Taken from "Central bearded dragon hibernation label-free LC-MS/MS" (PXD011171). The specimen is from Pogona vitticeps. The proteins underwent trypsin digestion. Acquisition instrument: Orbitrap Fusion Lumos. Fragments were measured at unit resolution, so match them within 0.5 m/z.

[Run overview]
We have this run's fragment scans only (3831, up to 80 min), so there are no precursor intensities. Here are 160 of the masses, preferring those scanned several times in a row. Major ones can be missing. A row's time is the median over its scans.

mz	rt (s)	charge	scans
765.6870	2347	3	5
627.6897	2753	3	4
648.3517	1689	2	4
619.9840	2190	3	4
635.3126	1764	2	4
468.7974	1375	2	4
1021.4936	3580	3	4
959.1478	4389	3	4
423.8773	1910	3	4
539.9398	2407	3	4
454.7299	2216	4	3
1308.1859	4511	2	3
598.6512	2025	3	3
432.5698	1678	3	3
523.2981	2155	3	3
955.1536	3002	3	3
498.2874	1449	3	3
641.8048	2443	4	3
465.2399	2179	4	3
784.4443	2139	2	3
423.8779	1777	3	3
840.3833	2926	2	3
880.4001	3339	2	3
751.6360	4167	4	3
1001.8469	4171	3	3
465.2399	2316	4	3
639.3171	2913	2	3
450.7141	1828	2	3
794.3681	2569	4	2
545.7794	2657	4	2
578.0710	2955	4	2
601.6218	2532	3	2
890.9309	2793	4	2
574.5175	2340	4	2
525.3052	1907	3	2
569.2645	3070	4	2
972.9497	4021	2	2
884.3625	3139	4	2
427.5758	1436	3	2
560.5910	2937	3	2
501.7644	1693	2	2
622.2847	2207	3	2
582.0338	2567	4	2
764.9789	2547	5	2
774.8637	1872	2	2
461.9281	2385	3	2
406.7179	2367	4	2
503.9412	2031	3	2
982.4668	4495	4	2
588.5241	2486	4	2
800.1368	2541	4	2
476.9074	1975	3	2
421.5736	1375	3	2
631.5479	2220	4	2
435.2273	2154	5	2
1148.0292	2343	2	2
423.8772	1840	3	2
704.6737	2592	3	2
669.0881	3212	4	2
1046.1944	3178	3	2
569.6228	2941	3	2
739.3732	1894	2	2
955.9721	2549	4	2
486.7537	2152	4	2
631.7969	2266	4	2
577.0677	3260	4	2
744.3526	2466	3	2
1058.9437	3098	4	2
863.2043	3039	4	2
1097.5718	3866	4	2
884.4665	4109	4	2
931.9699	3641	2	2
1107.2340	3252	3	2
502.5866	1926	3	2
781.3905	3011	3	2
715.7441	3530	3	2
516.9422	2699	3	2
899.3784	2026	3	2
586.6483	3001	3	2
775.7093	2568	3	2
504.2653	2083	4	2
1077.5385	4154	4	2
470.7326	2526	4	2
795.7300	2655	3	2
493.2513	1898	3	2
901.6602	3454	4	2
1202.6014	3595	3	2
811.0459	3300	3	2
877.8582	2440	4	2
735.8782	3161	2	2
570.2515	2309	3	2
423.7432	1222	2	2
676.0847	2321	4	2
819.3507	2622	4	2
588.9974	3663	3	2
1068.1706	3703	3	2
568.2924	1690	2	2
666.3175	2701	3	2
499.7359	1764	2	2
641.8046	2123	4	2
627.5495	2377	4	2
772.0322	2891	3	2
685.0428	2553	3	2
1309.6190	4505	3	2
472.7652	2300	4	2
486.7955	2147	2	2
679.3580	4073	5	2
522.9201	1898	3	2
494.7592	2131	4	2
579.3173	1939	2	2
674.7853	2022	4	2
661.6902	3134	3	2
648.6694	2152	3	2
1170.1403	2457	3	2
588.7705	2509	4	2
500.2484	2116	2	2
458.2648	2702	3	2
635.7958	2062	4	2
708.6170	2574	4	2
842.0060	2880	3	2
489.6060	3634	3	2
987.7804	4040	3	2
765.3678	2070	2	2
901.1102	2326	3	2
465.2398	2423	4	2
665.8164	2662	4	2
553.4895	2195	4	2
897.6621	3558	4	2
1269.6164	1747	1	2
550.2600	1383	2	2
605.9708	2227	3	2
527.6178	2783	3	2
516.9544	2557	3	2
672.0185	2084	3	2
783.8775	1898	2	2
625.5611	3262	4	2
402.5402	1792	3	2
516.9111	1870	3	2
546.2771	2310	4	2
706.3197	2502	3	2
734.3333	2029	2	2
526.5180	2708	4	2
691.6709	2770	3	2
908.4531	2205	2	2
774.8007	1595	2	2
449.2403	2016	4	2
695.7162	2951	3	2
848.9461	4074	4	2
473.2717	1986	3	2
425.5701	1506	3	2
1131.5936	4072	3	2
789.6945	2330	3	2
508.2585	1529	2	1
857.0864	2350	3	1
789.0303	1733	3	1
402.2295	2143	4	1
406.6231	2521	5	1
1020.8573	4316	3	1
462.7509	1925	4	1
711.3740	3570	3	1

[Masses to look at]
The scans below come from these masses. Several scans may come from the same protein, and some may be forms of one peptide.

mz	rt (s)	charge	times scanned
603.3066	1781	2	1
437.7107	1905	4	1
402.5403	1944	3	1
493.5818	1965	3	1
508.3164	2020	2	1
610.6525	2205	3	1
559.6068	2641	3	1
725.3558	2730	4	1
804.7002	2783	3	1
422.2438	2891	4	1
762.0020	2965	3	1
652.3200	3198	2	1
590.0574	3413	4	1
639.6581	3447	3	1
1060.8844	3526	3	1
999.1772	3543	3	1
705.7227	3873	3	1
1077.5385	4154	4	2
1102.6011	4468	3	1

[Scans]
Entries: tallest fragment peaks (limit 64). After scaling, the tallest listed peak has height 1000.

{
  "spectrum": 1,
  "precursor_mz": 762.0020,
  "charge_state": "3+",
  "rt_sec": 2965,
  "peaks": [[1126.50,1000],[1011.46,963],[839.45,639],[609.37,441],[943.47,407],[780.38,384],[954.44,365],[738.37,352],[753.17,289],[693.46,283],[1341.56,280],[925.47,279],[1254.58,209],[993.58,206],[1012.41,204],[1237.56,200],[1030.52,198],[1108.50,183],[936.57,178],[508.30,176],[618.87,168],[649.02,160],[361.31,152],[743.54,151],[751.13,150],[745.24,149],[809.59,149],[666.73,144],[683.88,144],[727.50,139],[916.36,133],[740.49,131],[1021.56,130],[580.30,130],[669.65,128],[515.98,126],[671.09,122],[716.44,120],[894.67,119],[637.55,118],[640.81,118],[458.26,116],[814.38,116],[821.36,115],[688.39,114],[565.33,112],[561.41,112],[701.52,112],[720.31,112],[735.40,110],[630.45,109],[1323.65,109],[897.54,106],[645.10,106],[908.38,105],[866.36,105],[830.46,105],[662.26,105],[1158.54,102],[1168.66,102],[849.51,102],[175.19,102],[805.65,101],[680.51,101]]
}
Peptide: IAEHNQSYSQDGDTETFWR - 0.99
Protein: Thymopoietin isoform X1 (TMPO, A0A6J0ULL0)
Annotation: {"175.19": "y_1", "361.31": "y_2", "508.30": "y_3", "515.98": "b_9++", "565.33": "b_5", "609.37": "y_4", "637.55": "b_11++", "693.46": "b_6", "738.37": "y_5", "753.17": "y_12++", "780.38": "b_7", "839.45": "y_6", "925.47": "b_8-H2O", "943.47": "b_8", "954.44": "y_7", "1011.46": "y_8", "1012.41": "y_8 isotope", "1030.52": "b_9", "1108.50": "y_9-H2O", "1126.50": "y_9", "1158.54": "b_10", "1237.56": "y_10-NH3", "1254.58": "y_10", "1341.56": "y_11"}

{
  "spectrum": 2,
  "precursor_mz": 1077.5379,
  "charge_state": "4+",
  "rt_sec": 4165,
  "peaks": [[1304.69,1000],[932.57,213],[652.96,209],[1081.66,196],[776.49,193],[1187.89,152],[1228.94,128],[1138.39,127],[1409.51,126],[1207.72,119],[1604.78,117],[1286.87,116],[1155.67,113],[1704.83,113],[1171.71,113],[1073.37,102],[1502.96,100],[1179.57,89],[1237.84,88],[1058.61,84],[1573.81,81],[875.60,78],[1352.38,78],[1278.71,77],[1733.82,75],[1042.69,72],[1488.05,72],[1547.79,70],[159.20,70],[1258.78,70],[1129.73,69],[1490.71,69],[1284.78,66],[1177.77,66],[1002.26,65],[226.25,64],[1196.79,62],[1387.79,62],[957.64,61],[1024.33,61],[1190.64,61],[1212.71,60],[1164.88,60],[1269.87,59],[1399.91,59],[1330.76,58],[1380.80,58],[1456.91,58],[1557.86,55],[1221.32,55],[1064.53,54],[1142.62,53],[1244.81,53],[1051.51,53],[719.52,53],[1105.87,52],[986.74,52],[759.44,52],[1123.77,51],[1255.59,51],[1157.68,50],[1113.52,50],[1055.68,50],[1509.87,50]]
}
Peptide: SIRPM[+15.9949]DIQTIESSVMKTNNLVTVEGGWPQFGVGAEIC[+57.0215]AR - 0.90; else SIRPMDIQTIESSVM[+15.9949]KTNNLVTVEGGWPQFGVGAEIC[+57.0215]AR - 0.05
Protein: Pyruvate dehydrogenase E1 component subunit beta (PDHB, A0A6J0TU79)
Annotation (top candidate): {"159.20": "imm W", "652.96": "y_12++", "719.52": "y_6", "776.49": "y_7", "875.60": "y_8", "932.57": "y_9", "957.64": "b_8", "1058.61": "b_9", "1081.66": "b_19++", "1138.39": "b_20++", "1171.71": "b_10", "1179.57": "b_21-NH3++ or y_22-NH3++", "1187.89": "y_22++ or b_21++", "1190.64": "y_11-NH3", "1207.72": "y_11", "1278.71": "b_23-H2O++", "1286.87": "y_12-H2O", "1304.69": "y_12", "1352.38": "b_24++", "1380.80": "b_25++", "1387.79": "b_12", "1409.51": "b_26++", "1456.91": "b_13-H2O", "1490.71": "y_13", "1547.79": "y_14", "1573.81": "b_14", "1604.78": "y_15", "1704.83": "b_15", "1733.82": "y_16"}

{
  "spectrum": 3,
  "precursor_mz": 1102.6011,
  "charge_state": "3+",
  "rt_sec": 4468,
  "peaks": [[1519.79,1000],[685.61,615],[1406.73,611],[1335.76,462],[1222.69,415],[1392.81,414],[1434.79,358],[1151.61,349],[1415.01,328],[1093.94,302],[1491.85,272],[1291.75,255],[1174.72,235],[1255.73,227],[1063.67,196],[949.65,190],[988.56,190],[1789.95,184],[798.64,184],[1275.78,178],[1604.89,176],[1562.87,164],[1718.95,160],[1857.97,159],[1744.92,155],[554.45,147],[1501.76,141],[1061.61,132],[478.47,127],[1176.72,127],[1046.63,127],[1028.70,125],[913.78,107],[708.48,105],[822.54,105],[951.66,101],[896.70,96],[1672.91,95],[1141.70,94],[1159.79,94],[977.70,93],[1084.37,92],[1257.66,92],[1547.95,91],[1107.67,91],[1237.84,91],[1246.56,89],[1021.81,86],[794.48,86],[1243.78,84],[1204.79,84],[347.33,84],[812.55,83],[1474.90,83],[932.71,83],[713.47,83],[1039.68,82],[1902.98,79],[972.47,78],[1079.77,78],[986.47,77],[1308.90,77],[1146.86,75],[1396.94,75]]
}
Peptide: VQLHPEDLEITKLANGLVIASLENYSPVSR - 0.99
Protein: Cytochrome b-c1 complex subunit 2, mitochondrial (UQCRC2, A0A6J0U360)
Annotation: {"708.48": "y_6", "822.54": "y_7", "986.47": "b_18++", "1046.63": "y_9-H2O", "1061.61": "b_9", "1151.61": "y_10", "1174.72": "b_10", "1222.69": "y_11", "1257.66": "b_11-H2O", "1275.78": "b_11", "1335.76": "y_12", "1415.01": "y_26++", "1434.79": "y_13", "1547.95": "y_14", "1604.89": "y_15", "1718.95": "y_16", "1789.95": "y_17", "1902.98": "y_18"}

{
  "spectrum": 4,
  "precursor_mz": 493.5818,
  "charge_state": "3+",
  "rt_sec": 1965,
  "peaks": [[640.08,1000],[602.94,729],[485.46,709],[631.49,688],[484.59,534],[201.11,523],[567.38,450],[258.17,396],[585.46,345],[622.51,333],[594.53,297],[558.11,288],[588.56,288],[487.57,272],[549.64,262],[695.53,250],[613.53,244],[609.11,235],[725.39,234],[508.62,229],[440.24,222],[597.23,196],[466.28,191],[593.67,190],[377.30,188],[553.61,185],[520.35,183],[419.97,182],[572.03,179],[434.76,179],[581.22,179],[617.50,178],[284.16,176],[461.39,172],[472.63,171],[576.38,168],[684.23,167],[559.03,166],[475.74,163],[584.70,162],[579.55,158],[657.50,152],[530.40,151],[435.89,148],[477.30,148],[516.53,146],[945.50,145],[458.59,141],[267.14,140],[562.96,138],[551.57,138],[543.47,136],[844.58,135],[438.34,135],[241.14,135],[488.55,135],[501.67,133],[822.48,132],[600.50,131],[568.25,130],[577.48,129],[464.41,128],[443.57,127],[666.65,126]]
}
Peptide: unknown

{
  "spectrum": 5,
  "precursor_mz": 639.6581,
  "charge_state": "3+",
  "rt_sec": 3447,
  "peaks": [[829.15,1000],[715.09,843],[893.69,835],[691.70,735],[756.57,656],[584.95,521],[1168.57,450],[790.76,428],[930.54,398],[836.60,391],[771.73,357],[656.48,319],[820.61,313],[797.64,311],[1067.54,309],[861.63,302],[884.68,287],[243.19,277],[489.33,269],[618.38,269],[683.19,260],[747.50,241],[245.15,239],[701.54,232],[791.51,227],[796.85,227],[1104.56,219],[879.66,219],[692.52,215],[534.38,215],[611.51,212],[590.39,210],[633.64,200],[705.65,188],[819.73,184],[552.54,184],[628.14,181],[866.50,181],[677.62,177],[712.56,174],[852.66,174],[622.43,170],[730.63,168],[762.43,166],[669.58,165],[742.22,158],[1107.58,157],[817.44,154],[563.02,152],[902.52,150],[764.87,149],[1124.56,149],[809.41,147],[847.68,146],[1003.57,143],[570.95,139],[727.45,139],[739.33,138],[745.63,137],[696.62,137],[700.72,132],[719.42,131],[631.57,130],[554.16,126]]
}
Peptide: SM[+15.9949]AARGNLIHTPYLDEL - 0.99
Protein: Cytochrome b-c1 complex subunit 2, mitochondrial (UQCRC2, A0A6J0U360)
Annotation: {"243.19": "y_2-H2O", "489.33": "y_4", "534.38": "b_10++", "584.95": "b_11++", "590.39": "b_6", "715.09": "b_13++", "771.73": "b_14++", "817.44": "b_8", "829.15": "b_15++", "884.68": "b_16-H2O++", "893.69": "b_16++", "930.54": "b_9", "1067.54": "b_10", "1168.57": "b_11"}

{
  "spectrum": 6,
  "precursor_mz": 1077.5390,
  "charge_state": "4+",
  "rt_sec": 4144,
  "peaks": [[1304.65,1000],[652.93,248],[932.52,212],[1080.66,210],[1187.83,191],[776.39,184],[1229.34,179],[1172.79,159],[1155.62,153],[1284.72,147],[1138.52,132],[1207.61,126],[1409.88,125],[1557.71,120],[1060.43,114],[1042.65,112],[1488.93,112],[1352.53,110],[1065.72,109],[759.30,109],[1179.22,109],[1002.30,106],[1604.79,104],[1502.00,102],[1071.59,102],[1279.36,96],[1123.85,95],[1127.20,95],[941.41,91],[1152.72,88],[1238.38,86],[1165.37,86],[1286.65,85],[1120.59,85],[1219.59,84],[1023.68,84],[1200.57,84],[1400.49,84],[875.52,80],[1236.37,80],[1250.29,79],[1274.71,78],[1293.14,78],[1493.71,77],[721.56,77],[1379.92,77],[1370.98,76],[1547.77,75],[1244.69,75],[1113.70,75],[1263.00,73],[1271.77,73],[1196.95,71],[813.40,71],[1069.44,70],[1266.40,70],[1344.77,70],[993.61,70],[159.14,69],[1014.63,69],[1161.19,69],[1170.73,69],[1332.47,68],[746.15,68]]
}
The same precursor as scan 2 and at about the same time. A modification may sit on another residue here, which would move the fragments between the two sites. Recurring here: that scan's y_7, y_8, y_9, y_11, y_12, y_12++, y_14 and y_15.
Peptide: SIRPMDIQTIESSVM[+15.9949]KTNNLVTVEGGWPQFGVGAEIC[+57.0215]AR - 0.98
Protein: Pyruvate dehydrogenase E1 component subunit beta (PDHB, A0A6J0TU79)
Annotation: {"159.14": "imm W", "652.93": "y_12++", "746.15": "y_13++", "759.30": "b_20+++ or y_7-NH3", "776.39": "y_7", "813.40": "b_7", "875.52": "y_8", "932.52": "y_9", "941.41": "b_8", "1014.63": "a_9", "1042.65": "b_9", "1138.52": "b_20++ or b_10-NH3", "1155.62": "b_10", "1187.83": "b_21++ or y_22++", "1207.61": "y_11", "1229.34": "b_22-H2O++ or y_23-H2O++", "1238.38": "b_22++ or y_23++", "1284.72": "b_11", "1286.65": "y_12-H2O", "1293.14": "y_24-H2O++", "1304.65": "y_12", "1352.53": "b_24++", "1547.77": "y_14", "1557.71": "b_14", "1604.79": "y_15"}

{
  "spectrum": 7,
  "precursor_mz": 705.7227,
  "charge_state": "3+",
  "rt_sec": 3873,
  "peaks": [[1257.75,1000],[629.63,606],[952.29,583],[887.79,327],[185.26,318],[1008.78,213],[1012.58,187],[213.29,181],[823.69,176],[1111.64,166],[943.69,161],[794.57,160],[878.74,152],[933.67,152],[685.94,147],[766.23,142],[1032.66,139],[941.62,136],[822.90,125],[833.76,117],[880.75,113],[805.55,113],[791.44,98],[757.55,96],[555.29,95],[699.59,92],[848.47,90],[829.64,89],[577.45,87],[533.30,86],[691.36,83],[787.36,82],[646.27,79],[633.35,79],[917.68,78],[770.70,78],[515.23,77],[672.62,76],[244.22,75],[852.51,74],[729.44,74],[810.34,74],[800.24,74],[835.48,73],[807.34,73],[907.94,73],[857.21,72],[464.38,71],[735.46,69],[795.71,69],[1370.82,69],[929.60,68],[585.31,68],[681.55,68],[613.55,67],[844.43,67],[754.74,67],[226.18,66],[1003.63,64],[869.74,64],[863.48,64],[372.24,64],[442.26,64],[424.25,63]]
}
Peptide: VLEENC[+57.0215]IPQVKDIIFAVK - 0.99
Protein: Pyruvate dehydrogenase E1 component subunit beta (PDHB, A0A6J0TU79)
Annotation: {"185.26": "a_2", "213.29": "b_2", "464.38": "y_4", "533.30": "b_9-H2O++", "577.45": "y_5", "585.31": "b_5", "629.63": "y_11++", "685.94": "y_12++", "766.23": "y_13++", "805.55": "y_7", "822.90": "y_14++", "878.74": "y_15-H2O++", "887.79": "y_15++", "933.67": "y_8", "952.29": "y_16++", "1008.78": "y_17++", "1032.66": "y_9", "1257.75": "y_11", "1370.82": "y_12"}

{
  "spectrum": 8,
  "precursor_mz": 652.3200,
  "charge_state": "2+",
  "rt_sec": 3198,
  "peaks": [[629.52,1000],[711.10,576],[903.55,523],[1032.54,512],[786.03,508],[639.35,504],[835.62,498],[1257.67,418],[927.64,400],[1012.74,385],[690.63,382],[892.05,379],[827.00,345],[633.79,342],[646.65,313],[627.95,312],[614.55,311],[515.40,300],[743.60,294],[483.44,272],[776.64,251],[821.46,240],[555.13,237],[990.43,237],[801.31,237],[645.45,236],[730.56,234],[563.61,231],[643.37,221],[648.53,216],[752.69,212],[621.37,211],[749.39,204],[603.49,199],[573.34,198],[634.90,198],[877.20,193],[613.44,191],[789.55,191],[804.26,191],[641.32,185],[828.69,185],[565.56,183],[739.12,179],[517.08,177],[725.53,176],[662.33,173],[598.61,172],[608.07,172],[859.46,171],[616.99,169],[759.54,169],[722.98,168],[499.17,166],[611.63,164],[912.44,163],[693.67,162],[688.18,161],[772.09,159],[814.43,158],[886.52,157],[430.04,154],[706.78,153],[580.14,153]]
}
Peptide: DGVEC[+57.0215]EVINLR - 0.90
Protein: Pyruvate dehydrogenase E1 component subunit beta (PDHB, A0A6J0TU79)
Annotation: {"515.40": "y_4", "517.08": "y_8++", "614.55": "y_5", "643.37": "precursor-H2O++", "725.53": "y_6-H2O", "743.60": "y_6", "789.55": "b_7", "886.52": "y_7-NH3", "903.55": "y_7", "1032.54": "y_8"}

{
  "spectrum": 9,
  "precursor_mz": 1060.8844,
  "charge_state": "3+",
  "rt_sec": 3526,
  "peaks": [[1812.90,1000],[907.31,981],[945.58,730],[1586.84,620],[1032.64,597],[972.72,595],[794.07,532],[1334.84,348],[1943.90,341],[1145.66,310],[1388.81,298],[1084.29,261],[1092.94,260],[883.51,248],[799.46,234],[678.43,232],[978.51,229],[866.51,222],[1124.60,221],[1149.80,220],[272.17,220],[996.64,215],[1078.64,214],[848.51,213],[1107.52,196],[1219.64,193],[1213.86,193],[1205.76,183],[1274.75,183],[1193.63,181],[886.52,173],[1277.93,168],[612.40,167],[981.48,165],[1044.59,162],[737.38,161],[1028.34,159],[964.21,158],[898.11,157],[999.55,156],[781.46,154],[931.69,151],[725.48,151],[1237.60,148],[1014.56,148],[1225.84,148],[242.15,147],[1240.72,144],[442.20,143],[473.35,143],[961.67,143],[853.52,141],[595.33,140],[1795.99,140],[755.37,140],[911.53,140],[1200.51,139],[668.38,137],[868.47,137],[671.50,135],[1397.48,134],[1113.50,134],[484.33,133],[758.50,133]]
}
Peptide: EAALQNQQIQIMPEPTNEISPGIFQKKQ - 0.99
Protein: [histone H3]-lysine(4) N-trimethyltransferase (SMYD1, A0A6J0UXD2)
Annotation: {"272.17": "b_3", "442.20": "b_8++", "473.35": "y_8++", "678.43": "y_5", "737.38": "b_7-H2O", "755.37": "b_7", "794.07": "y_14++", "848.51": "y_7", "866.51": "b_8-NH3", "883.51": "b_8", "898.11": "y_16-H2O++", "907.31": "y_16++", "945.58": "y_8", "972.72": "y_17++", "978.51": "b_9-H2O", "996.64": "b_9", "1014.56": "y_9-H2O", "1032.64": "y_9", "1084.29": "y_19-H2O++", "1092.94": "y_19++", "1107.52": "b_10-NH3", "1124.60": "b_10", "1145.66": "y_10", "1149.80": "y_20++", "1213.86": "y_21++", "1219.64": "b_11-H2O", "1237.60": "b_11", "1274.75": "y_11", "1277.93": "y_22++", "1334.84": "y_23++", "1388.81": "y_12", "1586.84": "y_14", "1795.99": "y_16-NH3", "1812.90": "y_16", "1943.90": "y_17"}

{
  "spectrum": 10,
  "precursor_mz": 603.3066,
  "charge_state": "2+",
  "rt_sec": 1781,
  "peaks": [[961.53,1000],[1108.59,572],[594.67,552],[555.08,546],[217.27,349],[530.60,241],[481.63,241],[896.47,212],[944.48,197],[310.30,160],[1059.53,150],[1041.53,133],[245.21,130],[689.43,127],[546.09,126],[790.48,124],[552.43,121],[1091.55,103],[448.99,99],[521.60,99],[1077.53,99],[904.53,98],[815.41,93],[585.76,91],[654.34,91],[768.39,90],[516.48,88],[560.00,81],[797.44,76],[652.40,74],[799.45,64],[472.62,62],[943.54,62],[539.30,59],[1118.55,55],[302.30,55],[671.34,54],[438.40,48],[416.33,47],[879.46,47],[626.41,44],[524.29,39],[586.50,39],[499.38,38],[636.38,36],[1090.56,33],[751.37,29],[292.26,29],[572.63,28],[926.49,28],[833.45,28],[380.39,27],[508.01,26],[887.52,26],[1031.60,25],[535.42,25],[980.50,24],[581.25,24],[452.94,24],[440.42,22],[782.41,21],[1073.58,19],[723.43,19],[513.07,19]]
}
Peptide: PFGNTHNKYK - 0.99
Protein: Creatine kinase M-type (CKM, A0A6J0T6F6)
Annotation: {"217.27": "a_2", "245.21": "b_2", "292.26": "y_2-H2O", "302.30": "b_3", "310.30": "y_2", "416.33": "b_4", "438.40": "y_3", "448.99": "b_8++", "452.94": "y_7++", "481.63": "y_8++", "499.38": "b_5-H2O", "530.60": "b_9++", "535.42": "y_4-NH3", "552.43": "y_4", "555.08": "y_9++", "594.67": "precursor-H2O++", "626.41": "a_6", "636.38": "b_6-H2O", "654.34": "b_6", "689.43": "y_5", "751.37": "b_7-NH3", "768.39": "b_7", "790.48": "y_6", "879.46": "b_8-NH3", "887.52": "y_7-NH3", "896.47": "b_8", "904.53": "y_7", "943.54": "y_8-H2O", "944.48": "y_8-NH3", "961.53": "y_8", "1031.60": "a_9", "1041.53": "b_9-H2O", "1059.53": "b_9", "1090.56": "y_9-H2O", "1091.55": "y_9-NH3", "1108.59": "y_9"}

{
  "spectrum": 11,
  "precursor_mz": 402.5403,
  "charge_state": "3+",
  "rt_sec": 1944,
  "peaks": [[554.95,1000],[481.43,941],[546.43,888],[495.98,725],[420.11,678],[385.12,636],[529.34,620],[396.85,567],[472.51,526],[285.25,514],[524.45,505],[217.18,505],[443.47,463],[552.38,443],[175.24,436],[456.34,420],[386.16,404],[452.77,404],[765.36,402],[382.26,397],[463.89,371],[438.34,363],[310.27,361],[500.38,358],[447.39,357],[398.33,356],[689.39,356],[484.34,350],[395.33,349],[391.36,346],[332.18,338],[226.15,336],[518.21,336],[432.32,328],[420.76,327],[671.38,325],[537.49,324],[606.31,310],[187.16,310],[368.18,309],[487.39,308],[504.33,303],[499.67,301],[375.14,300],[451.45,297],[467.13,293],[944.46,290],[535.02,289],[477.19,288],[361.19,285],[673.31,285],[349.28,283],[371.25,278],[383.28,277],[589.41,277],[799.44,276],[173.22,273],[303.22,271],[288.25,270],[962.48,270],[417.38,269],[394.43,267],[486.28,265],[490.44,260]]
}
Same neutral mass as scan 10, in a different charge state, but 3 min later. The peaks in common include scan 10's y_2, y_3, y_4, y_5, y_7++, y_8++ and y_9++.
Peptide: PFGNTHNKYK - 0.99
Protein: Creatine kinase M-type (CKM, A0A6J0T6F6)
Annotation: {"217.18": "a_2", "310.27": "y_2", "385.12": "b_7++", "396.85": "precursor-H2O+++", "438.34": "y_3", "452.77": "y_7++", "481.43": "y_8++", "552.38": "y_4", "554.95": "y_9++", "689.39": "y_5", "944.46": "y_8-NH3"}

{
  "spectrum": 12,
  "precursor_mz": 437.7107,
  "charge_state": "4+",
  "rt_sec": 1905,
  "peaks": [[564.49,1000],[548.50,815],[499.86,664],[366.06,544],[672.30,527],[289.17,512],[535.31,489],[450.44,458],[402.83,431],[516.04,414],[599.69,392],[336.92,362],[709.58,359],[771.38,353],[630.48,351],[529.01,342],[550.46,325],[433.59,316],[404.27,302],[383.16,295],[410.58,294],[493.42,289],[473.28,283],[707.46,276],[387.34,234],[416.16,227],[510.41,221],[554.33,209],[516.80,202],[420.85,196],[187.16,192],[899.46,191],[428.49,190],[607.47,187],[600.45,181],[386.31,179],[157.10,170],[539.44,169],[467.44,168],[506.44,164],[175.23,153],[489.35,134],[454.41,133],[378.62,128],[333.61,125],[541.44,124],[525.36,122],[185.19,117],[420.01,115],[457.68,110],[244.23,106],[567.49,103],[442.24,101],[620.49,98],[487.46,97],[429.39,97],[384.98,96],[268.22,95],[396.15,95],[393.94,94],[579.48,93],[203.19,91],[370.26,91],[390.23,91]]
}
Peptide: SDKGTC[+57.0215]TVKVHMDNR - 0.99
Protein: T-kininogen 1-like (LOC110088341, A0A6J0V005)
Annotation: {"175.23": "y_1", "268.22": "y_4++", "289.17": "y_2", "404.27": "y_3", "416.16": "b_8-H2O++", "433.59": "precursor-H2O++++", "450.44": "y_7++", "489.35": "b_9++ or b_5", "499.86": "y_8++", "516.04": "y_13+++", "535.31": "y_4", "550.46": "y_9++", "607.47": "b_11++", "630.48": "y_10++", "672.30": "y_5", "709.58": "y_12++", "771.38": "y_6", "899.46": "y_7"}

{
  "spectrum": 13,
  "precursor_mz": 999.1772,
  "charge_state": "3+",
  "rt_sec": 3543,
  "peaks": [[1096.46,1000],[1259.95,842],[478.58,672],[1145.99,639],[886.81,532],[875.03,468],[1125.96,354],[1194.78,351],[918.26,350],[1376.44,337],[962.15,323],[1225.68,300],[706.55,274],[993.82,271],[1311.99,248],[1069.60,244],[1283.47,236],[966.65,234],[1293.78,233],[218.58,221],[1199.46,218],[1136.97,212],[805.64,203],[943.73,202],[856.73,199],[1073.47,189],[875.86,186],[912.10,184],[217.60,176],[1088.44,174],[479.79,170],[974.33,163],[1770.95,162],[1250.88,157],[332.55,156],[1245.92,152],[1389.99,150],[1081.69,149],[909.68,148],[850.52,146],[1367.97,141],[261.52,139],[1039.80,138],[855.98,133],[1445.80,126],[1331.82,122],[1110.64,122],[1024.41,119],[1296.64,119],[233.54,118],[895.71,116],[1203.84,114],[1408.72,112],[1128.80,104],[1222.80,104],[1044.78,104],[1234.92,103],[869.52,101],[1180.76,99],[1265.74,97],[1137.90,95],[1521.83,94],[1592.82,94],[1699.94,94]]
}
Peptide: IMEGPAFNHLDAPVVRVTGADVPMPYAK - 0.99
Protein: Pyruvate dehydrogenase E1 component subunit beta (PDHB, A0A6J0TU79)
Annotation: {"478.58": "y_4", "706.55": "y_6", "805.64": "y_7", "855.98": "y_24+++", "918.26": "y_26+++", "943.73": "y_18++", "1096.46": "b_21++", "1110.64": "b_10", "1125.96": "y_21++", "1136.97": "b_22-H2O++", "1145.99": "b_22++", "1199.46": "y_22++", "1225.68": "b_11", "1234.92": "y_23++", "1250.88": "b_24-H2O++", "1259.95": "b_24++", "1283.47": "y_24++", "1296.64": "b_12", "1311.99": "y_25++", "1376.44": "y_26++", "1389.99": "b_26++", "1699.94": "y_16", "1770.95": "y_17"}

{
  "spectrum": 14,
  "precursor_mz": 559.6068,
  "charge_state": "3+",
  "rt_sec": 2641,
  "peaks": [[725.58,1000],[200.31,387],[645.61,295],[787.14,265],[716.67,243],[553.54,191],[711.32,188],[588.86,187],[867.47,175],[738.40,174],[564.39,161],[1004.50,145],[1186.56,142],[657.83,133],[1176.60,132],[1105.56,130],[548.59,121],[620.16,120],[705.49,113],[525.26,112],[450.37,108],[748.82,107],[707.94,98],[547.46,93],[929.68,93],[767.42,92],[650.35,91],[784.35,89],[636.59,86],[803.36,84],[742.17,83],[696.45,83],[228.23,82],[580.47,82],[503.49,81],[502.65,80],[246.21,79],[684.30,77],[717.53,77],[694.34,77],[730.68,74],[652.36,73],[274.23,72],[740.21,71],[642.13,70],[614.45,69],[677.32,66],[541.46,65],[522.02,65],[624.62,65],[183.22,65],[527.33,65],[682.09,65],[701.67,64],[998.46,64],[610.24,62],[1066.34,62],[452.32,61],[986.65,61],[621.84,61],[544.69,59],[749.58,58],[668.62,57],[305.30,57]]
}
Peptide: NIC[+57.0215]LATHESAQFSAK - 0.99
Protein: T-kininogen 1-like (LOC110088341, A0A6J0V005)
Annotation: {"200.31": "a_2 or y_2-H2O", "228.23": "b_2", "305.30": "y_3", "452.32": "y_4", "502.65": "y_9++", "553.54": "y_10++", "580.47": "y_5 or y_11-NH3++", "588.86": "y_11++", "636.59": "y_12-H2O++", "645.61": "y_12++", "725.58": "y_13++", "738.40": "y_7", "867.47": "y_8", "1004.50": "y_9", "1105.56": "y_10", "1176.60": "y_11"}

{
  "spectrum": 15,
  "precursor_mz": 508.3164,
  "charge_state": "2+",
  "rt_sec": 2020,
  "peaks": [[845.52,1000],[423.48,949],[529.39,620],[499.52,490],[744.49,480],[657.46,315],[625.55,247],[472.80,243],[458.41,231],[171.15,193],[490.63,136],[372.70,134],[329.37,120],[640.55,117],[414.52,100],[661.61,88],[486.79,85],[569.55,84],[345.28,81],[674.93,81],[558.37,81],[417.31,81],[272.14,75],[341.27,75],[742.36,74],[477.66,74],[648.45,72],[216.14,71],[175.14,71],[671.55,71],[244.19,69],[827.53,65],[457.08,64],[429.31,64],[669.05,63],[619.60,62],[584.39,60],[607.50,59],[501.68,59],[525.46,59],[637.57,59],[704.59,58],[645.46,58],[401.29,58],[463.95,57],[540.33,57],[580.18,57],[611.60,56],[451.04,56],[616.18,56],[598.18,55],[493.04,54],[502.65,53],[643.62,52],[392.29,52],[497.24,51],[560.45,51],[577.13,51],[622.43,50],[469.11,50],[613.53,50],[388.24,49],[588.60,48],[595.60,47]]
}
Peptide: SLAKSAVIAR - 0.98
Protein: threonine--tRNA ligase (LOC110081517, A0ABM5F3Z2)
Annotation: {"175.14": "y_1", "244.19": "a_3", "272.14": "b_3", "329.37": "b_7++", "341.27": "y_3-H2O", "372.70": "y_7++", "458.41": "y_4", "499.52": "precursor-H2O++", "529.39": "y_5", "540.33": "b_6-H2O", "558.37": "b_6", "657.46": "b_7", "744.49": "y_7"}

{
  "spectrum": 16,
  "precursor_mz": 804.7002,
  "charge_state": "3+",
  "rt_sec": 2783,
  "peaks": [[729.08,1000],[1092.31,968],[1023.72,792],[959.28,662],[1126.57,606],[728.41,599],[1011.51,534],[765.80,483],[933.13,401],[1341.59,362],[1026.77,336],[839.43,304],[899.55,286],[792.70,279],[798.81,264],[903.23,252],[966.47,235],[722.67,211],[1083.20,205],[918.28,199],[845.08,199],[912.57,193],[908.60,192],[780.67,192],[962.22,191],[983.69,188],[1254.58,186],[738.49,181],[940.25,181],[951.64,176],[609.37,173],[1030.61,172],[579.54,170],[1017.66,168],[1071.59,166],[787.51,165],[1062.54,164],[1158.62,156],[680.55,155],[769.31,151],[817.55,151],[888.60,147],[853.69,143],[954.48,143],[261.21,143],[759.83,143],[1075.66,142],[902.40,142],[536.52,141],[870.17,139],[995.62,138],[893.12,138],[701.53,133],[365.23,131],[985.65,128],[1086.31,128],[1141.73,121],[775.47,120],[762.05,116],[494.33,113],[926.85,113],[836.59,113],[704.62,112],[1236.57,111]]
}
Relative to scan 1, the neutral mass is about 128.09 Da heavier. Shared peaks include scan 1's y_4, y_5, y_6, y_7, y_8, y_9, y_10 and y_11. Shifted by that mass, divided by the ion's charge: that scan's b_8 to 1071.59 (b_9 here), b_9 to 1158.62 (b_10 here), b_11++ to 701.53 (b_12++ here).
Peptide: KIAEHNQSYSQDGDTETFWR - 0.99
Protein: Thymopoietin isoform X1 (TMPO, A0A6J0ULL0)
Annotation: {"536.52": "b_9++", "609.37": "y_4", "701.53": "b_12++", "738.49": "y_5", "787.51": "b_14++ or y_13-H2O++", "798.81": "precursor-H2O+++", "839.43": "y_6", "902.40": "b_16++", "908.60": "b_8 or y_15-H2O++", "954.48": "y_7", "1011.51": "y_8", "1017.66": "b_18-H2O++", "1026.77": "b_18++", "1071.59": "b_9", "1086.31": "y_18++", "1126.57": "y_9", "1158.62": "b_10", "1236.57": "y_10-H2O", "1254.58": "y_10", "1341.59": "y_11"}

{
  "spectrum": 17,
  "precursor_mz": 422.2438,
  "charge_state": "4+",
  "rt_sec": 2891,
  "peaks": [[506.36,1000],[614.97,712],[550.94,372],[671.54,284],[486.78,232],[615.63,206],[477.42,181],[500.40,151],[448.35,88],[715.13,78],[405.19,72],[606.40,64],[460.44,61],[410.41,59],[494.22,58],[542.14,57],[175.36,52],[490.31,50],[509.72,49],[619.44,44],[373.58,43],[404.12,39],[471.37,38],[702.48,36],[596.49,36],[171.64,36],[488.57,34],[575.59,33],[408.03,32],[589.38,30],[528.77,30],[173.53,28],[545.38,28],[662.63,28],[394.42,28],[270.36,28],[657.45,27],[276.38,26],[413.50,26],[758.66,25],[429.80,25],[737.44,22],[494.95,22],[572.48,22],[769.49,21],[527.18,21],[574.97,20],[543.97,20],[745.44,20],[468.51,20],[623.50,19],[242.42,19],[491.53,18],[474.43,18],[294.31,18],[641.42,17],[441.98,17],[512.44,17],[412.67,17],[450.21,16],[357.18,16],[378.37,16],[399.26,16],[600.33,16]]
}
Peptide: GLSSIKELRLESPTR - 0.99
Protein: Gamma-sarcoglycan (SGCG, A0ABM5FWM7)
Annotation: {"175.36": "y_1", "276.38": "y_2", "448.35": "y_11+++", "460.44": "y_4", "477.42": "y_12+++ or y_8-H2O++", "486.78": "y_8++", "506.36": "y_13+++", "550.94": "y_9++", "589.38": "y_5", "614.97": "y_10++", "671.54": "y_11++", "702.48": "y_6", "715.13": "y_12++", "758.66": "y_13++"}

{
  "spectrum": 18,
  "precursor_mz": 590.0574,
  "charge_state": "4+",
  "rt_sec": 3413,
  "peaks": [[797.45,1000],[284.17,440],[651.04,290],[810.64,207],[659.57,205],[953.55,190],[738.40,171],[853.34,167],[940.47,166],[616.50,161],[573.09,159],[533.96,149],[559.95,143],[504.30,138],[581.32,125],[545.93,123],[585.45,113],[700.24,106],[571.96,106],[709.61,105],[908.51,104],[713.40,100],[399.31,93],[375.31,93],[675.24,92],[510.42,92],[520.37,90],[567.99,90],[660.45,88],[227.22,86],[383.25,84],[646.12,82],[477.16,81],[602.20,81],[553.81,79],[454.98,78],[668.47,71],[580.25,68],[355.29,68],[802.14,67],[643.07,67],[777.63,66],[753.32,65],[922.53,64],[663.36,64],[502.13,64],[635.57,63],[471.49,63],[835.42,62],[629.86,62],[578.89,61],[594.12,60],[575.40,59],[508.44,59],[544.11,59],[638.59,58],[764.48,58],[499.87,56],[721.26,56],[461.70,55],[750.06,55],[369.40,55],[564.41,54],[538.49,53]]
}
Peptide: VSGNVKHADPILSVSDFSELSR - 0.90
Protein: Thymopoietin isoform X1 (TMPO, A0A6J0ULL0)
Annotation: {"284.17": "b_6-H2O++", "375.31": "y_3", "504.30": "y_4", "520.37": "y_9++", "559.95": "b_11++", "585.45": "b_6", "616.50": "b_12++", "651.04": "b_13-H2O++", "709.61": "b_14++", "738.40": "y_6", "810.64": "b_16++", "835.42": "y_7-H2O", "853.34": "y_7", "908.51": "b_9", "922.53": "y_8-H2O", "940.47": "y_8"}

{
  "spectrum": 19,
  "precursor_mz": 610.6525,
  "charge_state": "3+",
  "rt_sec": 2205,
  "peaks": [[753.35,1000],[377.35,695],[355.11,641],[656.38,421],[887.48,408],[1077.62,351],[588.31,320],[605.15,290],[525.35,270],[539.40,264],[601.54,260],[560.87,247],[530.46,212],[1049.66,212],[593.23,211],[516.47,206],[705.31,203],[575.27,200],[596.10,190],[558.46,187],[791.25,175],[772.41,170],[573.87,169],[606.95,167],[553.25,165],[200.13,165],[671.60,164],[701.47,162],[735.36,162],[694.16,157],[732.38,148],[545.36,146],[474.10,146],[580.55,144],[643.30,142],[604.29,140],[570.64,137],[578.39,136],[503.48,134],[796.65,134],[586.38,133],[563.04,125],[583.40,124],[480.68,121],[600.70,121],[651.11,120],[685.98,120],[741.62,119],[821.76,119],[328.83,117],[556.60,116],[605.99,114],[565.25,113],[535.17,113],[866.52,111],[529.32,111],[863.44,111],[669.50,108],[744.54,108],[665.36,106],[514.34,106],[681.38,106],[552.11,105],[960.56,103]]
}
Peptide: TGRSIKGYTLPPHC[+57.0215]SR - 0.90
Protein: Creatine kinase M-type (CKM, A0A6J0T6F6)
Annotation: {"328.83": "y_5++", "377.35": "y_6++", "539.40": "b_10++", "588.31": "b_11++", "643.30": "b_6", "656.38": "y_5", "735.36": "y_6-H2O", "753.35": "y_6", "863.44": "b_8", "866.52": "y_7", "1077.62": "b_10"}

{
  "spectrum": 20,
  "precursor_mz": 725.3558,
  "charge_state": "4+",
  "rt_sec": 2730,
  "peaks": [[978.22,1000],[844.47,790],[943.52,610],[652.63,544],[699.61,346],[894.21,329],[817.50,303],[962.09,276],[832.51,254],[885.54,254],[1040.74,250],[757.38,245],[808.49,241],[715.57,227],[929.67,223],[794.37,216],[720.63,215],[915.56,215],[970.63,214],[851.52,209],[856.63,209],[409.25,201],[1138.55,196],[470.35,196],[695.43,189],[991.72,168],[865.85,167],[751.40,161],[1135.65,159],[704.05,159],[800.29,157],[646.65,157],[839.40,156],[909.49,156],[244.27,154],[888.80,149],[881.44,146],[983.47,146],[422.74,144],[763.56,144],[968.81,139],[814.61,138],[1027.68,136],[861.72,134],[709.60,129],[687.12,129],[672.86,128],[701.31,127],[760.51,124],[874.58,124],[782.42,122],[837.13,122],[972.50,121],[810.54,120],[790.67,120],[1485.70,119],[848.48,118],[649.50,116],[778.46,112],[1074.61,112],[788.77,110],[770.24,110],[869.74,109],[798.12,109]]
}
Peptide: LARMNEEVPATESEHETGVPHLPEPK via the M+1 peak - 0.90
Protein: T-kininogen 1-like (LOC110088341, A0A6J0V005)
Annotation: {"244.27": "y_2", "422.74": "b_7++", "470.35": "y_4", "652.63": "y_18+++", "817.50": "y_7", "844.47": "b_7", "894.21": "y_16++", "915.56": "a_8", "929.67": "y_17++", "943.52": "b_8", "978.22": "y_18++", "991.72": "b_18++", "1027.68": "y_19++", "1074.61": "y_10"}

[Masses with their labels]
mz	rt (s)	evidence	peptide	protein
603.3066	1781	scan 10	PFGNTHNKYK	CKM
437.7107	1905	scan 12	SDKGTC[+57.0215]TVKVHMDNR	T-kininogen 1-like (A0A6J0V005)
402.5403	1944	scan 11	PFGNTHNKYK	CKM
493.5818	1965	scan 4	no label	-
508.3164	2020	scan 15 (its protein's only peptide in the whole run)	SLAKSAVIAR	threonine--tRNA ligase (A0ABM5F3Z2) (rests on one peptide)
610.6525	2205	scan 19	TGRSIKGYTLPPHC[+57.0215]SR	CKM
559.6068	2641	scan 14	NIC[+57.0215]LATHESAQFSAK	T-kininogen 1-like (A0A6J0V005)
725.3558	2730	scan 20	LARMNEEVPATESEHETGVPHLPEPK via the M+1 peak	T-kininogen 1-like (A0A6J0V005)
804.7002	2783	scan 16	KIAEHNQSYSQDGDTETFWR	TMPO
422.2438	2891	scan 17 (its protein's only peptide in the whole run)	GLSSIKELRLESPTR	SGCG (rests on one peptide)
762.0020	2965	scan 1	IAEHNQSYSQDGDTETFWR	TMPO
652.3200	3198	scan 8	DGVEC[+57.0215]EVINLR	PDHB
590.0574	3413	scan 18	VSGNVKHADPILSVSDFSELSR	TMPO
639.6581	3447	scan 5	SM[+15.9949]AARGNLIHTPYLDEL	UQCRC2
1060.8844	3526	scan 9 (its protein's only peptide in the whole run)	EAALQNQQIQIMPEPTNEISPGIFQKKQ	SMYD1 (rests on one peptide)
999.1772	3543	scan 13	IMEGPAFNHLDAPVVRVTGADVPMPYAK	PDHB
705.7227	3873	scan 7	VLEENC[+57.0215]IPQVKDIIFAVK	PDHB
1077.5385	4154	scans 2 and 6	SIRPMDIQTIESSVM[+15.9949]KTNNLVTVEGGWPQFGVGAEIC[+57.0215]AR	PDHB
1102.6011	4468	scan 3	VQLHPEDLEITKLANGLVIASLENYSPVSR	UQCRC2

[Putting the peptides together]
- Scans 1, 16 and 18: 3 peptides of Thymopoietin isoform X1 (TMPO, A0A6J0ULL0). These scans cover residues 212-231 and 304-325 of its 468 residues.
- Scans 2, 6, 7, 8 and 13: 4 peptides of Pyruvate dehydrogenase E1 component subunit beta (PDHB, A0A6J0TU79). These scans cover residues 267-362 of its 367 residues.
- Scans 3 and 5: 2 peptides of Cytochrome b-c1 complex subunit 2, mitochondrial (UQCRC2, A0A6J0U360). These scans cover residues 35-64 and 441-457 of its 457 residues.
- Scans 10, 11 and 19: 2 peptides of Creatine kinase M-type (CKM, A0A6J0T6F6). These scans cover residues 2-11 and 133-148 of its 381 residues.
- Scans 12, 14 and 20: 3 peptides of T-kininogen 1-like (LOC110088341, A0A6J0V005). These scans cover residues 213-227, 427-441 and 483-508 of its 556 residues.